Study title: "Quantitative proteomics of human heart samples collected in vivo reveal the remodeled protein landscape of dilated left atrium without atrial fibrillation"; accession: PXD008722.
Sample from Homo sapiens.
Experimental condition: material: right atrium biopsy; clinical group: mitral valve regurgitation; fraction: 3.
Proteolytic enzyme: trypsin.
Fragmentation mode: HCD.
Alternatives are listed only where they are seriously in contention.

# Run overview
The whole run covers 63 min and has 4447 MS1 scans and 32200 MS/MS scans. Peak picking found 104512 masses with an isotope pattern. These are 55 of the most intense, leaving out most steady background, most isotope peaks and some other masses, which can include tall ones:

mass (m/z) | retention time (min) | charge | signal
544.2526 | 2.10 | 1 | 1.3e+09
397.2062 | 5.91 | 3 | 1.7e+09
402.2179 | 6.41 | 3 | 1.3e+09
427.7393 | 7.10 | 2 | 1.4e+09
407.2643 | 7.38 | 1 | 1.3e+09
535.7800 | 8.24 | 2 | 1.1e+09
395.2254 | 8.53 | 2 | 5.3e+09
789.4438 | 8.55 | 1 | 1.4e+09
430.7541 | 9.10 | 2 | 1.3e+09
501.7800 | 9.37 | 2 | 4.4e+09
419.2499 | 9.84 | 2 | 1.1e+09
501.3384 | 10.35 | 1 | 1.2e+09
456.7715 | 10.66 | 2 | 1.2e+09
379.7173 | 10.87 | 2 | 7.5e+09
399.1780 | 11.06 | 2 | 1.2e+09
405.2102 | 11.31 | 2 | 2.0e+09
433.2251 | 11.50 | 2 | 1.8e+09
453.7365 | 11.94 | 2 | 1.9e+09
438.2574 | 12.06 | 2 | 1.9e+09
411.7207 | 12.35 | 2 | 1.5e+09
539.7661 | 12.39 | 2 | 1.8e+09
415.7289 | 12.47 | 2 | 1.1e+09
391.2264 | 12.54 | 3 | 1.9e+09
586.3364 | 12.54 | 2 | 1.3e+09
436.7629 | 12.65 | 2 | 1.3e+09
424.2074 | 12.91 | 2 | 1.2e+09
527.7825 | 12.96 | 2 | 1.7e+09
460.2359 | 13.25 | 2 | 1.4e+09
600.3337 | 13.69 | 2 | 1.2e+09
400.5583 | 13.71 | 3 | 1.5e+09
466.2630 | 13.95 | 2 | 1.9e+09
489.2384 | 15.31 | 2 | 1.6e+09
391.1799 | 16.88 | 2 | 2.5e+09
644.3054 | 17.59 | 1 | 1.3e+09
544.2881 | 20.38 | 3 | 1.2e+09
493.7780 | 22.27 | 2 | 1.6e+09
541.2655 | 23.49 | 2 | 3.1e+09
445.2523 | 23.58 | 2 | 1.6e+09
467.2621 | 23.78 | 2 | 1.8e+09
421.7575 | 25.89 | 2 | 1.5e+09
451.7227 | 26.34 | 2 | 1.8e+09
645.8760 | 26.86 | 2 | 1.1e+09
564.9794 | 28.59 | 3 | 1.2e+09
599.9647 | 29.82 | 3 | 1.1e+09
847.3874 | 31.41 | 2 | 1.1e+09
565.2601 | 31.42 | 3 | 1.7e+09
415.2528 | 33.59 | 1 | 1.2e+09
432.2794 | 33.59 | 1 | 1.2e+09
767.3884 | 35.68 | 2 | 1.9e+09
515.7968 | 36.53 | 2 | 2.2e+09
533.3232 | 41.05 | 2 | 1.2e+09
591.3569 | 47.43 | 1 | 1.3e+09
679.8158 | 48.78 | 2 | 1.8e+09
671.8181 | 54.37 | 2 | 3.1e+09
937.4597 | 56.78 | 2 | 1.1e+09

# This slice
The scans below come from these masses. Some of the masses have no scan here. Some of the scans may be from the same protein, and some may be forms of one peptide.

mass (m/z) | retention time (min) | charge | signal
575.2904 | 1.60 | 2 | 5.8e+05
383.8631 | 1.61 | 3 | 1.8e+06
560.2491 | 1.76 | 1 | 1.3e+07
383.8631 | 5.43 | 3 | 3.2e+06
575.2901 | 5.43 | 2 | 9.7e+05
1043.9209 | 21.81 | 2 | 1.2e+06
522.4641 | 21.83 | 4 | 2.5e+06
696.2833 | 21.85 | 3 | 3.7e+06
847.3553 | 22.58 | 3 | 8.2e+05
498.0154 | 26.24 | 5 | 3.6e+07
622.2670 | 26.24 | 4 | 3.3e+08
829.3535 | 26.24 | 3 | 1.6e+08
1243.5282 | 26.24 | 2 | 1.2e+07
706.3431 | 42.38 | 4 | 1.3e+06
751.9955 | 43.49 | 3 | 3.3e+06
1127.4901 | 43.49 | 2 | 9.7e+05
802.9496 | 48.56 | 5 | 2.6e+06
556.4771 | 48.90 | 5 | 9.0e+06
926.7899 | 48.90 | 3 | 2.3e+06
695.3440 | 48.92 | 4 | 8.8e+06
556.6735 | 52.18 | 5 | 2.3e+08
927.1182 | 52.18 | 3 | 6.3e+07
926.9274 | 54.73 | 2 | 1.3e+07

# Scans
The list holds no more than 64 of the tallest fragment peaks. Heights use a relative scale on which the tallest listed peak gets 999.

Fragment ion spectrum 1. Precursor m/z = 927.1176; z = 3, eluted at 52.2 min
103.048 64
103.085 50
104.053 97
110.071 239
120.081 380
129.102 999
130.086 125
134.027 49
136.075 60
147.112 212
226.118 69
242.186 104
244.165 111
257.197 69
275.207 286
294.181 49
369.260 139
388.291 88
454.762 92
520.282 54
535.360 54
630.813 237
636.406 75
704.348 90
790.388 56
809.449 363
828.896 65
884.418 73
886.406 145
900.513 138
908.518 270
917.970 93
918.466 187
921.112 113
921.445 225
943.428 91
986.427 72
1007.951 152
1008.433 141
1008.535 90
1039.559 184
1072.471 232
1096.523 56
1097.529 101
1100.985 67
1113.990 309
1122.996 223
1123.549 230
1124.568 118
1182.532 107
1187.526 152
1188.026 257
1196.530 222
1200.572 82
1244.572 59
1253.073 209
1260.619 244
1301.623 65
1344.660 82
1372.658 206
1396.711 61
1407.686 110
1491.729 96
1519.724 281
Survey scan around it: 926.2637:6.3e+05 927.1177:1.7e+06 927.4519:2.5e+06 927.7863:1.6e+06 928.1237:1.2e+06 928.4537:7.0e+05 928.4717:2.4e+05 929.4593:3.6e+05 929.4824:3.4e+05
Peptide call: no peptide assigned

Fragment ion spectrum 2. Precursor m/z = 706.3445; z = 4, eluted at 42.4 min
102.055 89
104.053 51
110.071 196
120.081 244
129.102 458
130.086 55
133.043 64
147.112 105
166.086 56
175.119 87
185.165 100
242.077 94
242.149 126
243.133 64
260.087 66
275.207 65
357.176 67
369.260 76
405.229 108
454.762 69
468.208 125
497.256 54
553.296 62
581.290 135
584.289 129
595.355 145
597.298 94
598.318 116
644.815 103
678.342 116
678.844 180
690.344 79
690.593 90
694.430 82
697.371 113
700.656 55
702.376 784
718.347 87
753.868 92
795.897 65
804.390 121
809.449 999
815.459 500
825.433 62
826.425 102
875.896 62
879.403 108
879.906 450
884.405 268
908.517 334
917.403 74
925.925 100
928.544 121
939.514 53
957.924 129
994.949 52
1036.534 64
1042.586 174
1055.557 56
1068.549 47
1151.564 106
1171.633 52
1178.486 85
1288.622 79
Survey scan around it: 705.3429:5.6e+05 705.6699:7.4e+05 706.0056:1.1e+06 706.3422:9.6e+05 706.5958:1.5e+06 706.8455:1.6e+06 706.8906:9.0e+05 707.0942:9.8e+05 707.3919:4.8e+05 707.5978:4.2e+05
Peptide call: LVRPEVDVM[Oxidation]C[Carbamidomethyl]TAFHDNEET[Formyl]FLKK
ID confidence: 80%
Other candidates: other 20%
Source protein: Albumin (ALB, P02768), if the peptide is right
Peaks accounted for: 102.055 = immonium E; 104.053 = immonium M; 110.071 = immonium H; 120.081 = immonium F; 129.102 = y1-18; 130.086 = y1-17; 133.043 = immonium C(cam); 147.112 = y1; 185.165 = a2; 275.207 = y2; 369.260 = b3; 405.229 = b7^2+; 454.762 = b8^2+; 595.355 = b5; 644.815 = y10^2+; 690.344 = p-64^4+; 690.593 = p-64^4+ 13C; 694.430 = b6; 718.347 = y11^2+; 753.868 = y12^2+; 804.390 = y13^2+; 809.449 = b7; 875.896 = y14-17^2+; 884.405 = y14^2+; 908.517 = b8; 925.925 = y15-64^2+; 957.924 = y15^2+; 1036.534 = y8; 1055.557 = b9; 1151.564 = y9; 1288.622 = y10

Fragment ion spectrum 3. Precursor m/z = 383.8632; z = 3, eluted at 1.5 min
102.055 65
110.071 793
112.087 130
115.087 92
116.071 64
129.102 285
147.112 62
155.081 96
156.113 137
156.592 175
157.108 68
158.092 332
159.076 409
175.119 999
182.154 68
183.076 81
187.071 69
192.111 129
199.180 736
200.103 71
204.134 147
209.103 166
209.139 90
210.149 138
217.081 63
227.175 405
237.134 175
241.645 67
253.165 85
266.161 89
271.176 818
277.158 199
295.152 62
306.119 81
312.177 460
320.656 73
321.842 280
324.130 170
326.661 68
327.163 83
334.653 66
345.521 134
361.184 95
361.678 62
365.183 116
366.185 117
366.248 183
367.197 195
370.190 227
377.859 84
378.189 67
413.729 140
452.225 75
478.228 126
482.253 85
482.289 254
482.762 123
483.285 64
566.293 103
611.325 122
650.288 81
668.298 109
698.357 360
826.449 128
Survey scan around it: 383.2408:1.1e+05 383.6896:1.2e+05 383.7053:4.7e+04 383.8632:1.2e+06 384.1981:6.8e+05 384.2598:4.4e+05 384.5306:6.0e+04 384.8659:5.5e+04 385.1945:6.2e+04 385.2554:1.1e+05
Peptide call: DAHKSEVAHR
ID confidence: 99%
Source protein: Albumin (ALB, P02768)
Peaks accounted for: 102.055 = immonium E; 110.071 = immonium H; 112.087 = immonium R-17; 156.592 = y2^2+; 157.108 = y1-18; 158.092 = y1-17; 159.076 = a2; 175.119 = y1; 187.071 = b2; 192.111 = y3^2+; 209.103 = int(AH); 217.081 = int(SE); 241.645 = y4^2+; 266.161 = int(HK); 295.152 = y2-17; 306.119 = b3-18; 312.177 = y2; 321.842 = y8^3+; 324.130 = b3; 334.653 = b6^2+; 345.521 = y9^3+; 366.185 = y3-17; 377.859 = p-18^3+; 378.189 = p-17^3+; 413.729 = y7^2+; 452.225 = b4; 611.325 = y5; 650.288 = b6-18; 668.298 = b6; 698.357 = y6; 826.449 = y7

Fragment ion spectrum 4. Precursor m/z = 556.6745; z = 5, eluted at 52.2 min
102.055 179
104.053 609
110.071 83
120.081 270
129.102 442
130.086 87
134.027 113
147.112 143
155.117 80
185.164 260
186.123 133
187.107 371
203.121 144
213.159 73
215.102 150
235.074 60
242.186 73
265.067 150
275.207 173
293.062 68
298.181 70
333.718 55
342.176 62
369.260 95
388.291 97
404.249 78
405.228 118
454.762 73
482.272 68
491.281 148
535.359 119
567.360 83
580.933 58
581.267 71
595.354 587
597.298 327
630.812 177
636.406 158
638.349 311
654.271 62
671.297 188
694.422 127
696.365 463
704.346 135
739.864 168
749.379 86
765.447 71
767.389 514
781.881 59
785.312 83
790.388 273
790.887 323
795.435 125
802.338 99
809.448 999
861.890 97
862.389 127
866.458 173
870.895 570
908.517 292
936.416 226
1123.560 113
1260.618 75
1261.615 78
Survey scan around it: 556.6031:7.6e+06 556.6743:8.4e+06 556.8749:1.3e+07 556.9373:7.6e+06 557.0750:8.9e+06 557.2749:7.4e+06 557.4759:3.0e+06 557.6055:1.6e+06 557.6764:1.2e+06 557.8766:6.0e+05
Peptide call: none found

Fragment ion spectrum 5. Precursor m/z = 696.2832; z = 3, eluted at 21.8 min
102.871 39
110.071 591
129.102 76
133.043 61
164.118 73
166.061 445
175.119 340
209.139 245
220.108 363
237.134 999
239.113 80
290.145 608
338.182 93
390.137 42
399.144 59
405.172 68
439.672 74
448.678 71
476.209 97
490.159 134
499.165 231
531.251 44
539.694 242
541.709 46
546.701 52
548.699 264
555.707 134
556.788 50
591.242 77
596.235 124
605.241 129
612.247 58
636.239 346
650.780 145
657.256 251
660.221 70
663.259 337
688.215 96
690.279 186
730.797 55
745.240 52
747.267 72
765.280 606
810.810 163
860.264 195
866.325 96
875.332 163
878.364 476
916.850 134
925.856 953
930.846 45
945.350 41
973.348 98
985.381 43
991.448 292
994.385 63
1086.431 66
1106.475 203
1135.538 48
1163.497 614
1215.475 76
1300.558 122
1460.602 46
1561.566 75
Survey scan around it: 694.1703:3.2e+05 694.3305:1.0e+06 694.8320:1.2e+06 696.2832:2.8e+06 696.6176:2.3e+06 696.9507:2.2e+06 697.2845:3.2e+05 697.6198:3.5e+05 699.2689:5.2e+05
Peptide call: VHTEC[Carbamidomethyl]C[Carbamidomethyl]HGDLLEC[Carbamidomethyl]ADDR
ID confidence: 99%
Source protein: Albumin (ALB, P02768)
Peaks accounted for: 110.071 = immonium H; 133.043 = immonium C(cam); 175.119 = y1; 209.139 = a2; 237.134 = b2; 239.113 = int(HT); 290.145 = y2; 338.182 = b3; 405.172 = y3; 476.209 = y4; 539.694 = b9-18^2+; 548.699 = b9^2+; 596.235 = b10-18^2+; 605.241 = b10^2+; 636.239 = y5; 650.780 = y11^2+; 663.259 = y16^3+; 690.279 = p-18^3+; 730.797 = y12^2+; 747.267 = y6-18; 765.280 = y6; 810.810 = y13^2+; 866.325 = y14-18^2+; 875.332 = y14^2+; 878.364 = y7; 916.850 = y15-18^2+; 925.856 = y15^2+; 985.381 = y16-18^2+; 991.448 = y8; 994.385 = y16^2+; 1106.475 = y9; 1163.497 = y10; 1300.558 = y11

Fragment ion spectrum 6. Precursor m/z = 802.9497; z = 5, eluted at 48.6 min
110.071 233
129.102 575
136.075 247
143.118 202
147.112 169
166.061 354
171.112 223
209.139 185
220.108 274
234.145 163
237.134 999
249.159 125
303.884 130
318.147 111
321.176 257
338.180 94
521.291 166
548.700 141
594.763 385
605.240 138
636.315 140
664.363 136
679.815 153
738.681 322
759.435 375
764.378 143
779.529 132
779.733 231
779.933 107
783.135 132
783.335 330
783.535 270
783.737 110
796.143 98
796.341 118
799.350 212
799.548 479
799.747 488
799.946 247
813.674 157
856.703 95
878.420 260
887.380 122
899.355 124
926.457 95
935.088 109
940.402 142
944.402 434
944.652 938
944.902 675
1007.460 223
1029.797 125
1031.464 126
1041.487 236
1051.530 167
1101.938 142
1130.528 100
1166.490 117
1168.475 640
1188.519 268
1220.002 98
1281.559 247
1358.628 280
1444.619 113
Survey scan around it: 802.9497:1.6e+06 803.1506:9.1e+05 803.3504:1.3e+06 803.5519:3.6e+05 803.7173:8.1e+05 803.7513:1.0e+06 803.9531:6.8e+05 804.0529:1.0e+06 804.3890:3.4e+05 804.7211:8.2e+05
Compared with scan 5, this peptide measures about 1923.88 Da heavier. Shared peaks include scan 5's b2, b3, b9^2+ and b10^2+.
Peptide call: VHTEC[Carbamidomethyl]C[Carbamidomethyl]HGDLLEC[Carbamidomethyl]ADDRADLAKYIC[Carbamidomethyl]EN[Deamidated]QDSISSK
ID confidence: 60%
Other candidates: other 40%
Source protein: Albumin (ALB, P02768), if the peptide is right
Peaks accounted for: 110.071 = immonium H; 129.102 = y1-18; 136.075 = immonium Y; 147.112 = y1; 209.139 = a2; 234.145 = y2; 237.134 = b2; 321.176 = y3; 338.180 = b3; 521.291 = y5; 548.700 = b9^2+; 605.240 = b10^2+; 636.315 = y6; 738.681 = y19^3+; 764.378 = y7; 783.135 = y33^5+; 783.335 = y33^5+ 13C; 783.535 = y33^5+ 13C2; 783.737 = y33^5+ 13C3; 799.350 = p-18^5+; 799.548 = p-17^5+; 799.747 = p-17^5+ 13C; 799.946 = p-17^5+ 13C2; 813.674 = b21^3+; 899.355 = b15^2+; 1029.797 = y27^3+; 1041.487 = y18-17^2+; 1168.475 = y10; 1220.002 = b21^2+; 1281.559 = y11; 1444.619 = y12

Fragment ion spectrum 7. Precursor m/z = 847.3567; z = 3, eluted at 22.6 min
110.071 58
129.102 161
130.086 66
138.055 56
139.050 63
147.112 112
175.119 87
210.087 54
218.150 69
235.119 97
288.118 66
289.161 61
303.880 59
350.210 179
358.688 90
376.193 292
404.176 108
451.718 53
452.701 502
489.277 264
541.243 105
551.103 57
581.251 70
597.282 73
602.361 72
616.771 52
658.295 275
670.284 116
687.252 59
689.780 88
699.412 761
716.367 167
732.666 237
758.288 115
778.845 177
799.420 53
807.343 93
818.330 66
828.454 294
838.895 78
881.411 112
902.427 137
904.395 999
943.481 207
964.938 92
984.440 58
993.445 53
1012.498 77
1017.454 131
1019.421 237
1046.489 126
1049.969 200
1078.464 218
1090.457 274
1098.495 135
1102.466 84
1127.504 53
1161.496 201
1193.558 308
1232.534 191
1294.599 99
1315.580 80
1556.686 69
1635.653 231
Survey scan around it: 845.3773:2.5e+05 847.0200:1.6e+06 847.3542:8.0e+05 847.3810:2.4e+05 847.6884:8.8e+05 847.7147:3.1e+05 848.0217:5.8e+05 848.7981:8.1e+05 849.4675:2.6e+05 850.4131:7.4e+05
Peptide call: TYETTLEKC[Carbamidomethyl]C[Carbamidomethyl]AAADPHEC[Carbamidomethyl]YAK and a sodium ion in place of a proton (+21.982 Da), position not fixed by the fragments
ID confidence: 90%
Source protein: Albumin (ALB, P02768)
Peaks accounted for: 110.071 = immonium H; 129.102 = y1-18; 130.086 = y1-17; 147.112 = y1; 218.150 = y2; 404.176 = y6^2+; 452.701 = y7^2+; 541.243 = y4; 581.251 = y10^2+; 616.771 = y11^2+; 670.284 = y5; 687.252 = int(PHEC[Carbamidomethyl]Y); 758.288 = int(PHEC[Carbamidomethyl]YA); 807.343 = y6; 904.395 = y7; 1019.421 = y8; 1090.457 = y9; 1161.496 = y10; 1232.534 = y11

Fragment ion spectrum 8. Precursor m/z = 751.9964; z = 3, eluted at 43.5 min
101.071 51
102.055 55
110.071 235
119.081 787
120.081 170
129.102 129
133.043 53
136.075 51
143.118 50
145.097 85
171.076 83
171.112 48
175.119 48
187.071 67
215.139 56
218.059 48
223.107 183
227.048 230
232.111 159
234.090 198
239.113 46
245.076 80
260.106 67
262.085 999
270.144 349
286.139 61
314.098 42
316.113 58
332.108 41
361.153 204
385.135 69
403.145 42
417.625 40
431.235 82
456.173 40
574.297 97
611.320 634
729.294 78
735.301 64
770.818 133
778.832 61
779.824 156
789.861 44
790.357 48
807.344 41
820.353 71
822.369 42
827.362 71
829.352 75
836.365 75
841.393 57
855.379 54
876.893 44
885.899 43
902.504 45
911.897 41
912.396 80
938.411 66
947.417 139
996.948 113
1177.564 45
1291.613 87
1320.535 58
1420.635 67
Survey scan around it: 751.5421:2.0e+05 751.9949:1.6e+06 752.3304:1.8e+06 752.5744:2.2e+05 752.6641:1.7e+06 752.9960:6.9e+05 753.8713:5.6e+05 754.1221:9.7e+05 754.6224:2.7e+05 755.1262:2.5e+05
Peptide call: TC[Carbamidomethyl]VADESAENC[Carbamidomethyl]DKSLHTLFG
ID confidence: 99%
Source protein: Albumin (ALB, P02768)
Peaks accounted for: 102.055 = immonium E; 110.071 = immonium H; 120.081 = immonium F; 133.043 = immonium C(cam); 223.107 = y2; 234.090 = a2; 262.085 = b2; 286.139 = int(VAD); 314.098 = int(DES-18); 316.113 = int(ADE); 332.108 = int(DES); 361.153 = b3; 403.145 = int(ADES); 574.297 = y5; 789.861 = y14^2+; 790.357 = y14^2+ 13C; 902.504 = y8; 911.897 = y16^2+; 912.396 = y16^2+ 13C; 938.411 = y17-18^2+; 947.417 = y17^2+; 996.948 = y18^2+; 1177.564 = y10; 1291.613 = y11

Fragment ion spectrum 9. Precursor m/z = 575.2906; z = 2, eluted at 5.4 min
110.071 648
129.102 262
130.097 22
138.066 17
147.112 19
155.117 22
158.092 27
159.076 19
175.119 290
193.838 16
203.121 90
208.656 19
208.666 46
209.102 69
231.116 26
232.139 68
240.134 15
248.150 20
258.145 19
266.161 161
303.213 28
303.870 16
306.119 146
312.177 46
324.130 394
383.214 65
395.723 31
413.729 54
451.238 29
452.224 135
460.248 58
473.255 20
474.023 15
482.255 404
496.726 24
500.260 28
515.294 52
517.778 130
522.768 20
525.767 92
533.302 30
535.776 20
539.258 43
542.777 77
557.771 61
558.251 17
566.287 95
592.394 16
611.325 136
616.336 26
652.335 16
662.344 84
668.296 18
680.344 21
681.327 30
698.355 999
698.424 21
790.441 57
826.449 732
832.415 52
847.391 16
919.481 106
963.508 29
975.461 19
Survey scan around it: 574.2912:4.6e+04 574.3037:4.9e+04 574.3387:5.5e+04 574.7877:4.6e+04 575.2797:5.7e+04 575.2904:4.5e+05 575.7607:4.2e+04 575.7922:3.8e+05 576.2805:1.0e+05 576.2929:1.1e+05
The same neutral mass as scan 3, in a different charge state, but 4 min later. Recurring here: scan 3's b4, b6, y1, y2, y5, y6, y7 and y7^2+.
Peptide call: DAHKSEVAHR
ID confidence: 99%
Source protein: Albumin (ALB, P02768)
Peaks accounted for: 110.071 = immonium H; 158.092 = y1-17; 159.076 = a2; 175.119 = y1; 209.102 = int(AH); 266.161 = int(HK); 306.119 = b3-18; 312.177 = y2; 324.130 = b3; 383.214 = y3; 413.729 = y7^2+; 452.224 = b4; 473.255 = y8-18^2+; 482.255 = y8^2+; 517.778 = y9^2+; 539.258 = b5; 566.287 = p-18^2+; 611.325 = y5; 668.296 = b6; 680.344 = y6-18; 681.327 = y6-17; 698.355 = y6; 826.449 = y7; 963.508 = y8; 975.461 = b9

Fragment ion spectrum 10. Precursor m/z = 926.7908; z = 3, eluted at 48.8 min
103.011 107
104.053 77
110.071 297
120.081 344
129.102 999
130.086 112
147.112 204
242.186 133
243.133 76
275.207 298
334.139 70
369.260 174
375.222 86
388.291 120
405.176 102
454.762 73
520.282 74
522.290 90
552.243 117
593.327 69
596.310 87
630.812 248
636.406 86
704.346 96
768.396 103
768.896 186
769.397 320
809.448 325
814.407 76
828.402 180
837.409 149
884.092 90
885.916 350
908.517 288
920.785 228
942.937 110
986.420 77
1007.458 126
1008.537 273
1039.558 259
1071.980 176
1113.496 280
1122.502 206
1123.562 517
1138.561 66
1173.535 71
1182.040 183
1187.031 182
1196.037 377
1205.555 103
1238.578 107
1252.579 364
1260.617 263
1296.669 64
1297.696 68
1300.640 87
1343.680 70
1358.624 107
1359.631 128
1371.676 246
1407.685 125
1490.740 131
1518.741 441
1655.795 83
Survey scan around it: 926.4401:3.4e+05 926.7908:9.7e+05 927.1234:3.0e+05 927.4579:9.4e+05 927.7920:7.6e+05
Peptide call: LVRPEVDVMC[Carbamidomethyl]TAFHDNEETFLKK
ID confidence: 99%
Source protein: Albumin (ALB, P02768)
Peaks accounted for: 104.053 = immonium M; 110.071 = immonium H; 120.081 = immonium F; 129.102 = y1-18; 130.086 = y1-17; 147.112 = y1; 242.186 = int(LK); 275.207 = y2; 369.260 = b3; 388.291 = y3; 454.762 = b8^2+; 520.282 = b9^2+; 630.812 = y10^2+; 636.406 = y5; 704.346 = y11^2+; 809.448 = b7; 828.402 = b14^2+; 885.916 = b15^2+; 908.517 = b8; 920.785 = p-18^3+; 942.937 = b16^2+; 1007.458 = b17^2+; 1008.537 = y8; 1039.558 = b9; 1071.980 = b18^2+; 1113.496 = b19-18^2+; 1122.502 = b19^2+; 1123.562 = y9; 1187.031 = b20-18^2+; 1196.037 = b20^2+; 1205.555 = y20^2+; 1252.579 = b21^2+; 1260.617 = y10; 1300.640 = b11; 1343.680 = a12; 1371.676 = b12; 1407.685 = y11; 1490.740 = a13; 1518.741 = b13; 1655.795 = b14

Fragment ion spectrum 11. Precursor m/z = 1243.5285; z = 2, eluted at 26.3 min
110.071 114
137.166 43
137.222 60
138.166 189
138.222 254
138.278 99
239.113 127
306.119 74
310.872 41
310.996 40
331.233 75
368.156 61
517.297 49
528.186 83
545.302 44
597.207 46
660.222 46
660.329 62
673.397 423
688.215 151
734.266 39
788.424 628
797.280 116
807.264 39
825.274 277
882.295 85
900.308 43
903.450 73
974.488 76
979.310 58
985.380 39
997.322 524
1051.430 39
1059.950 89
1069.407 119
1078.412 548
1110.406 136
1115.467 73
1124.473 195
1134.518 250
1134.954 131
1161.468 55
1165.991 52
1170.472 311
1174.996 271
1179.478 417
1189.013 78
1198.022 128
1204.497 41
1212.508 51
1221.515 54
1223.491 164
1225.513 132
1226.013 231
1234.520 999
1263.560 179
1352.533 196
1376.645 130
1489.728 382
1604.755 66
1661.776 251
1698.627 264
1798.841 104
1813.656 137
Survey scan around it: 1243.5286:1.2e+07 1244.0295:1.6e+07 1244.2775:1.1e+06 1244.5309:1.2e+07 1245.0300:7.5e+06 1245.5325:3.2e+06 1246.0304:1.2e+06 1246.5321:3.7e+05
Peptide call: HTEC[Carbamidomethyl]C[Carbamidomethyl]HGDLLEC[Carbamidomethyl]ADDRADLAK
ID confidence: 99%
Source protein: Albumin (ALB, P02768)
Peaks accounted for: 110.071 = immonium H; 239.113 = b2; 331.233 = y3; 368.156 = b3; 517.297 = y5; 528.186 = b4; 660.222 = a5; 673.397 = y6; 688.215 = b5; 788.424 = y7; 797.280 = a6; 807.264 = b6-18; 825.274 = b6; 882.295 = b7; 903.450 = y8; 974.488 = y9; 979.310 = b8-18; 985.380 = b16^2+; 997.322 = b8; 1051.430 = y18-17^2+; 1059.950 = y18^2+; 1069.407 = b18-18^2+; 1078.412 = b18^2+; 1110.406 = b9; 1115.467 = y19-18^2+; 1124.473 = y19^2+; 1134.518 = y10; 1134.954 = b19^2+; 1161.468 = b20-18^2+; 1165.991 = y20-18^2+; 1170.472 = b20^2+; 1174.996 = y20^2+; 1223.491 = b10; 1234.520 = p-18^2+; 1263.560 = y11; 1352.533 = b11; 1376.645 = y12; 1489.728 = y13; 1604.755 = y14; 1661.776 = y15; 1698.627 = b14; 1798.841 = y16; 1813.656 = b15

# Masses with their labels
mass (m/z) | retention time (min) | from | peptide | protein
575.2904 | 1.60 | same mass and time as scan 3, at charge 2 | DAHKSEVAHR | ALB
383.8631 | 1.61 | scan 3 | DAHKSEVAHR | ALB
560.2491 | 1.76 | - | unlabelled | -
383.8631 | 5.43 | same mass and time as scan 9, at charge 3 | DAHKSEVAHR | ALB
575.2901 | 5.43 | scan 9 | DAHKSEVAHR | ALB
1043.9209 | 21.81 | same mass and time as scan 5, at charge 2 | VHTEC[Carbamidomethyl]C[Carbamidomethyl]HGDLLEC[Carbamidomethyl]ADDR | ALB
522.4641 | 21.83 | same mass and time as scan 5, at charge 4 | VHTEC[Carbamidomethyl]C[Carbamidomethyl]HGDLLEC[Carbamidomethyl]ADDR | ALB
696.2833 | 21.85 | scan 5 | VHTEC[Carbamidomethyl]C[Carbamidomethyl]HGDLLEC[Carbamidomethyl]ADDR | ALB
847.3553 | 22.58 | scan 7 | TYETTLEKC[Carbamidomethyl]C[Carbamidomethyl]AAADPHEC[Carbamidomethyl]YAK with a sodium ion in place of a proton (+21.982 Da) (unlocalised) | ALB
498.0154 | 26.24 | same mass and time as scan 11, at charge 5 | HTEC[Carbamidomethyl]C[Carbamidomethyl]HGDLLEC[Carbamidomethyl]ADDRADLAK | ALB
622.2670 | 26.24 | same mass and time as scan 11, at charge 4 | HTEC[Carbamidomethyl]C[Carbamidomethyl]HGDLLEC[Carbamidomethyl]ADDRADLAK | ALB
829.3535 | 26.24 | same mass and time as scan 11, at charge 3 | HTEC[Carbamidomethyl]C[Carbamidomethyl]HGDLLEC[Carbamidomethyl]ADDRADLAK | ALB
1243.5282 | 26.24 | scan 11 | HTEC[Carbamidomethyl]C[Carbamidomethyl]HGDLLEC[Carbamidomethyl]ADDRADLAK | ALB
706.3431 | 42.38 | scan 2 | LVRPEVDVM[Oxidation]C[Carbamidomethyl]TAFHDNEET[Formyl]FLKK (uncertain) | ALB, if the peptide is right
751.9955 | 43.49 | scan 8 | TC[Carbamidomethyl]VADESAENC[Carbamidomethyl]DKSLHTLFG | ALB
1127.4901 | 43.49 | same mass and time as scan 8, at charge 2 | TC[Carbamidomethyl]VADESAENC[Carbamidomethyl]DKSLHTLFG | ALB
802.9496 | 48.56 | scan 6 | VHTEC[Carbamidomethyl]C[Carbamidomethyl]HGDLLEC[Carbamidomethyl]ADDRADLAKYIC[Carbamidomethyl]EN[Deamidated]QDSISSK (uncertain) | ALB, if the peptide is right
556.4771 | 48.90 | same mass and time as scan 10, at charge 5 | LVRPEVDVMC[Carbamidomethyl]TAFHDNEETFLKK | ALB
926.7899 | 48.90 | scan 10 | LVRPEVDVMC[Carbamidomethyl]TAFHDNEETFLKK | ALB
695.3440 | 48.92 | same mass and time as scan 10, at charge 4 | LVRPEVDVMC[Carbamidomethyl]TAFHDNEETFLKK | ALB
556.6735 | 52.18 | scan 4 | unlabelled | -
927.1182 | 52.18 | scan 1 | unlabelled | -
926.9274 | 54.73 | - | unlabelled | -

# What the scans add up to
- Scans 3, 5, 7, 8, 9, 10 and 11: 6 peptides of Albumin (ALB, P02768). These scans cover residues 25-34, 76-95, 139-161, 265-286 and 376-396 of its 609 residues. Scans 2 and 6 may belong here too.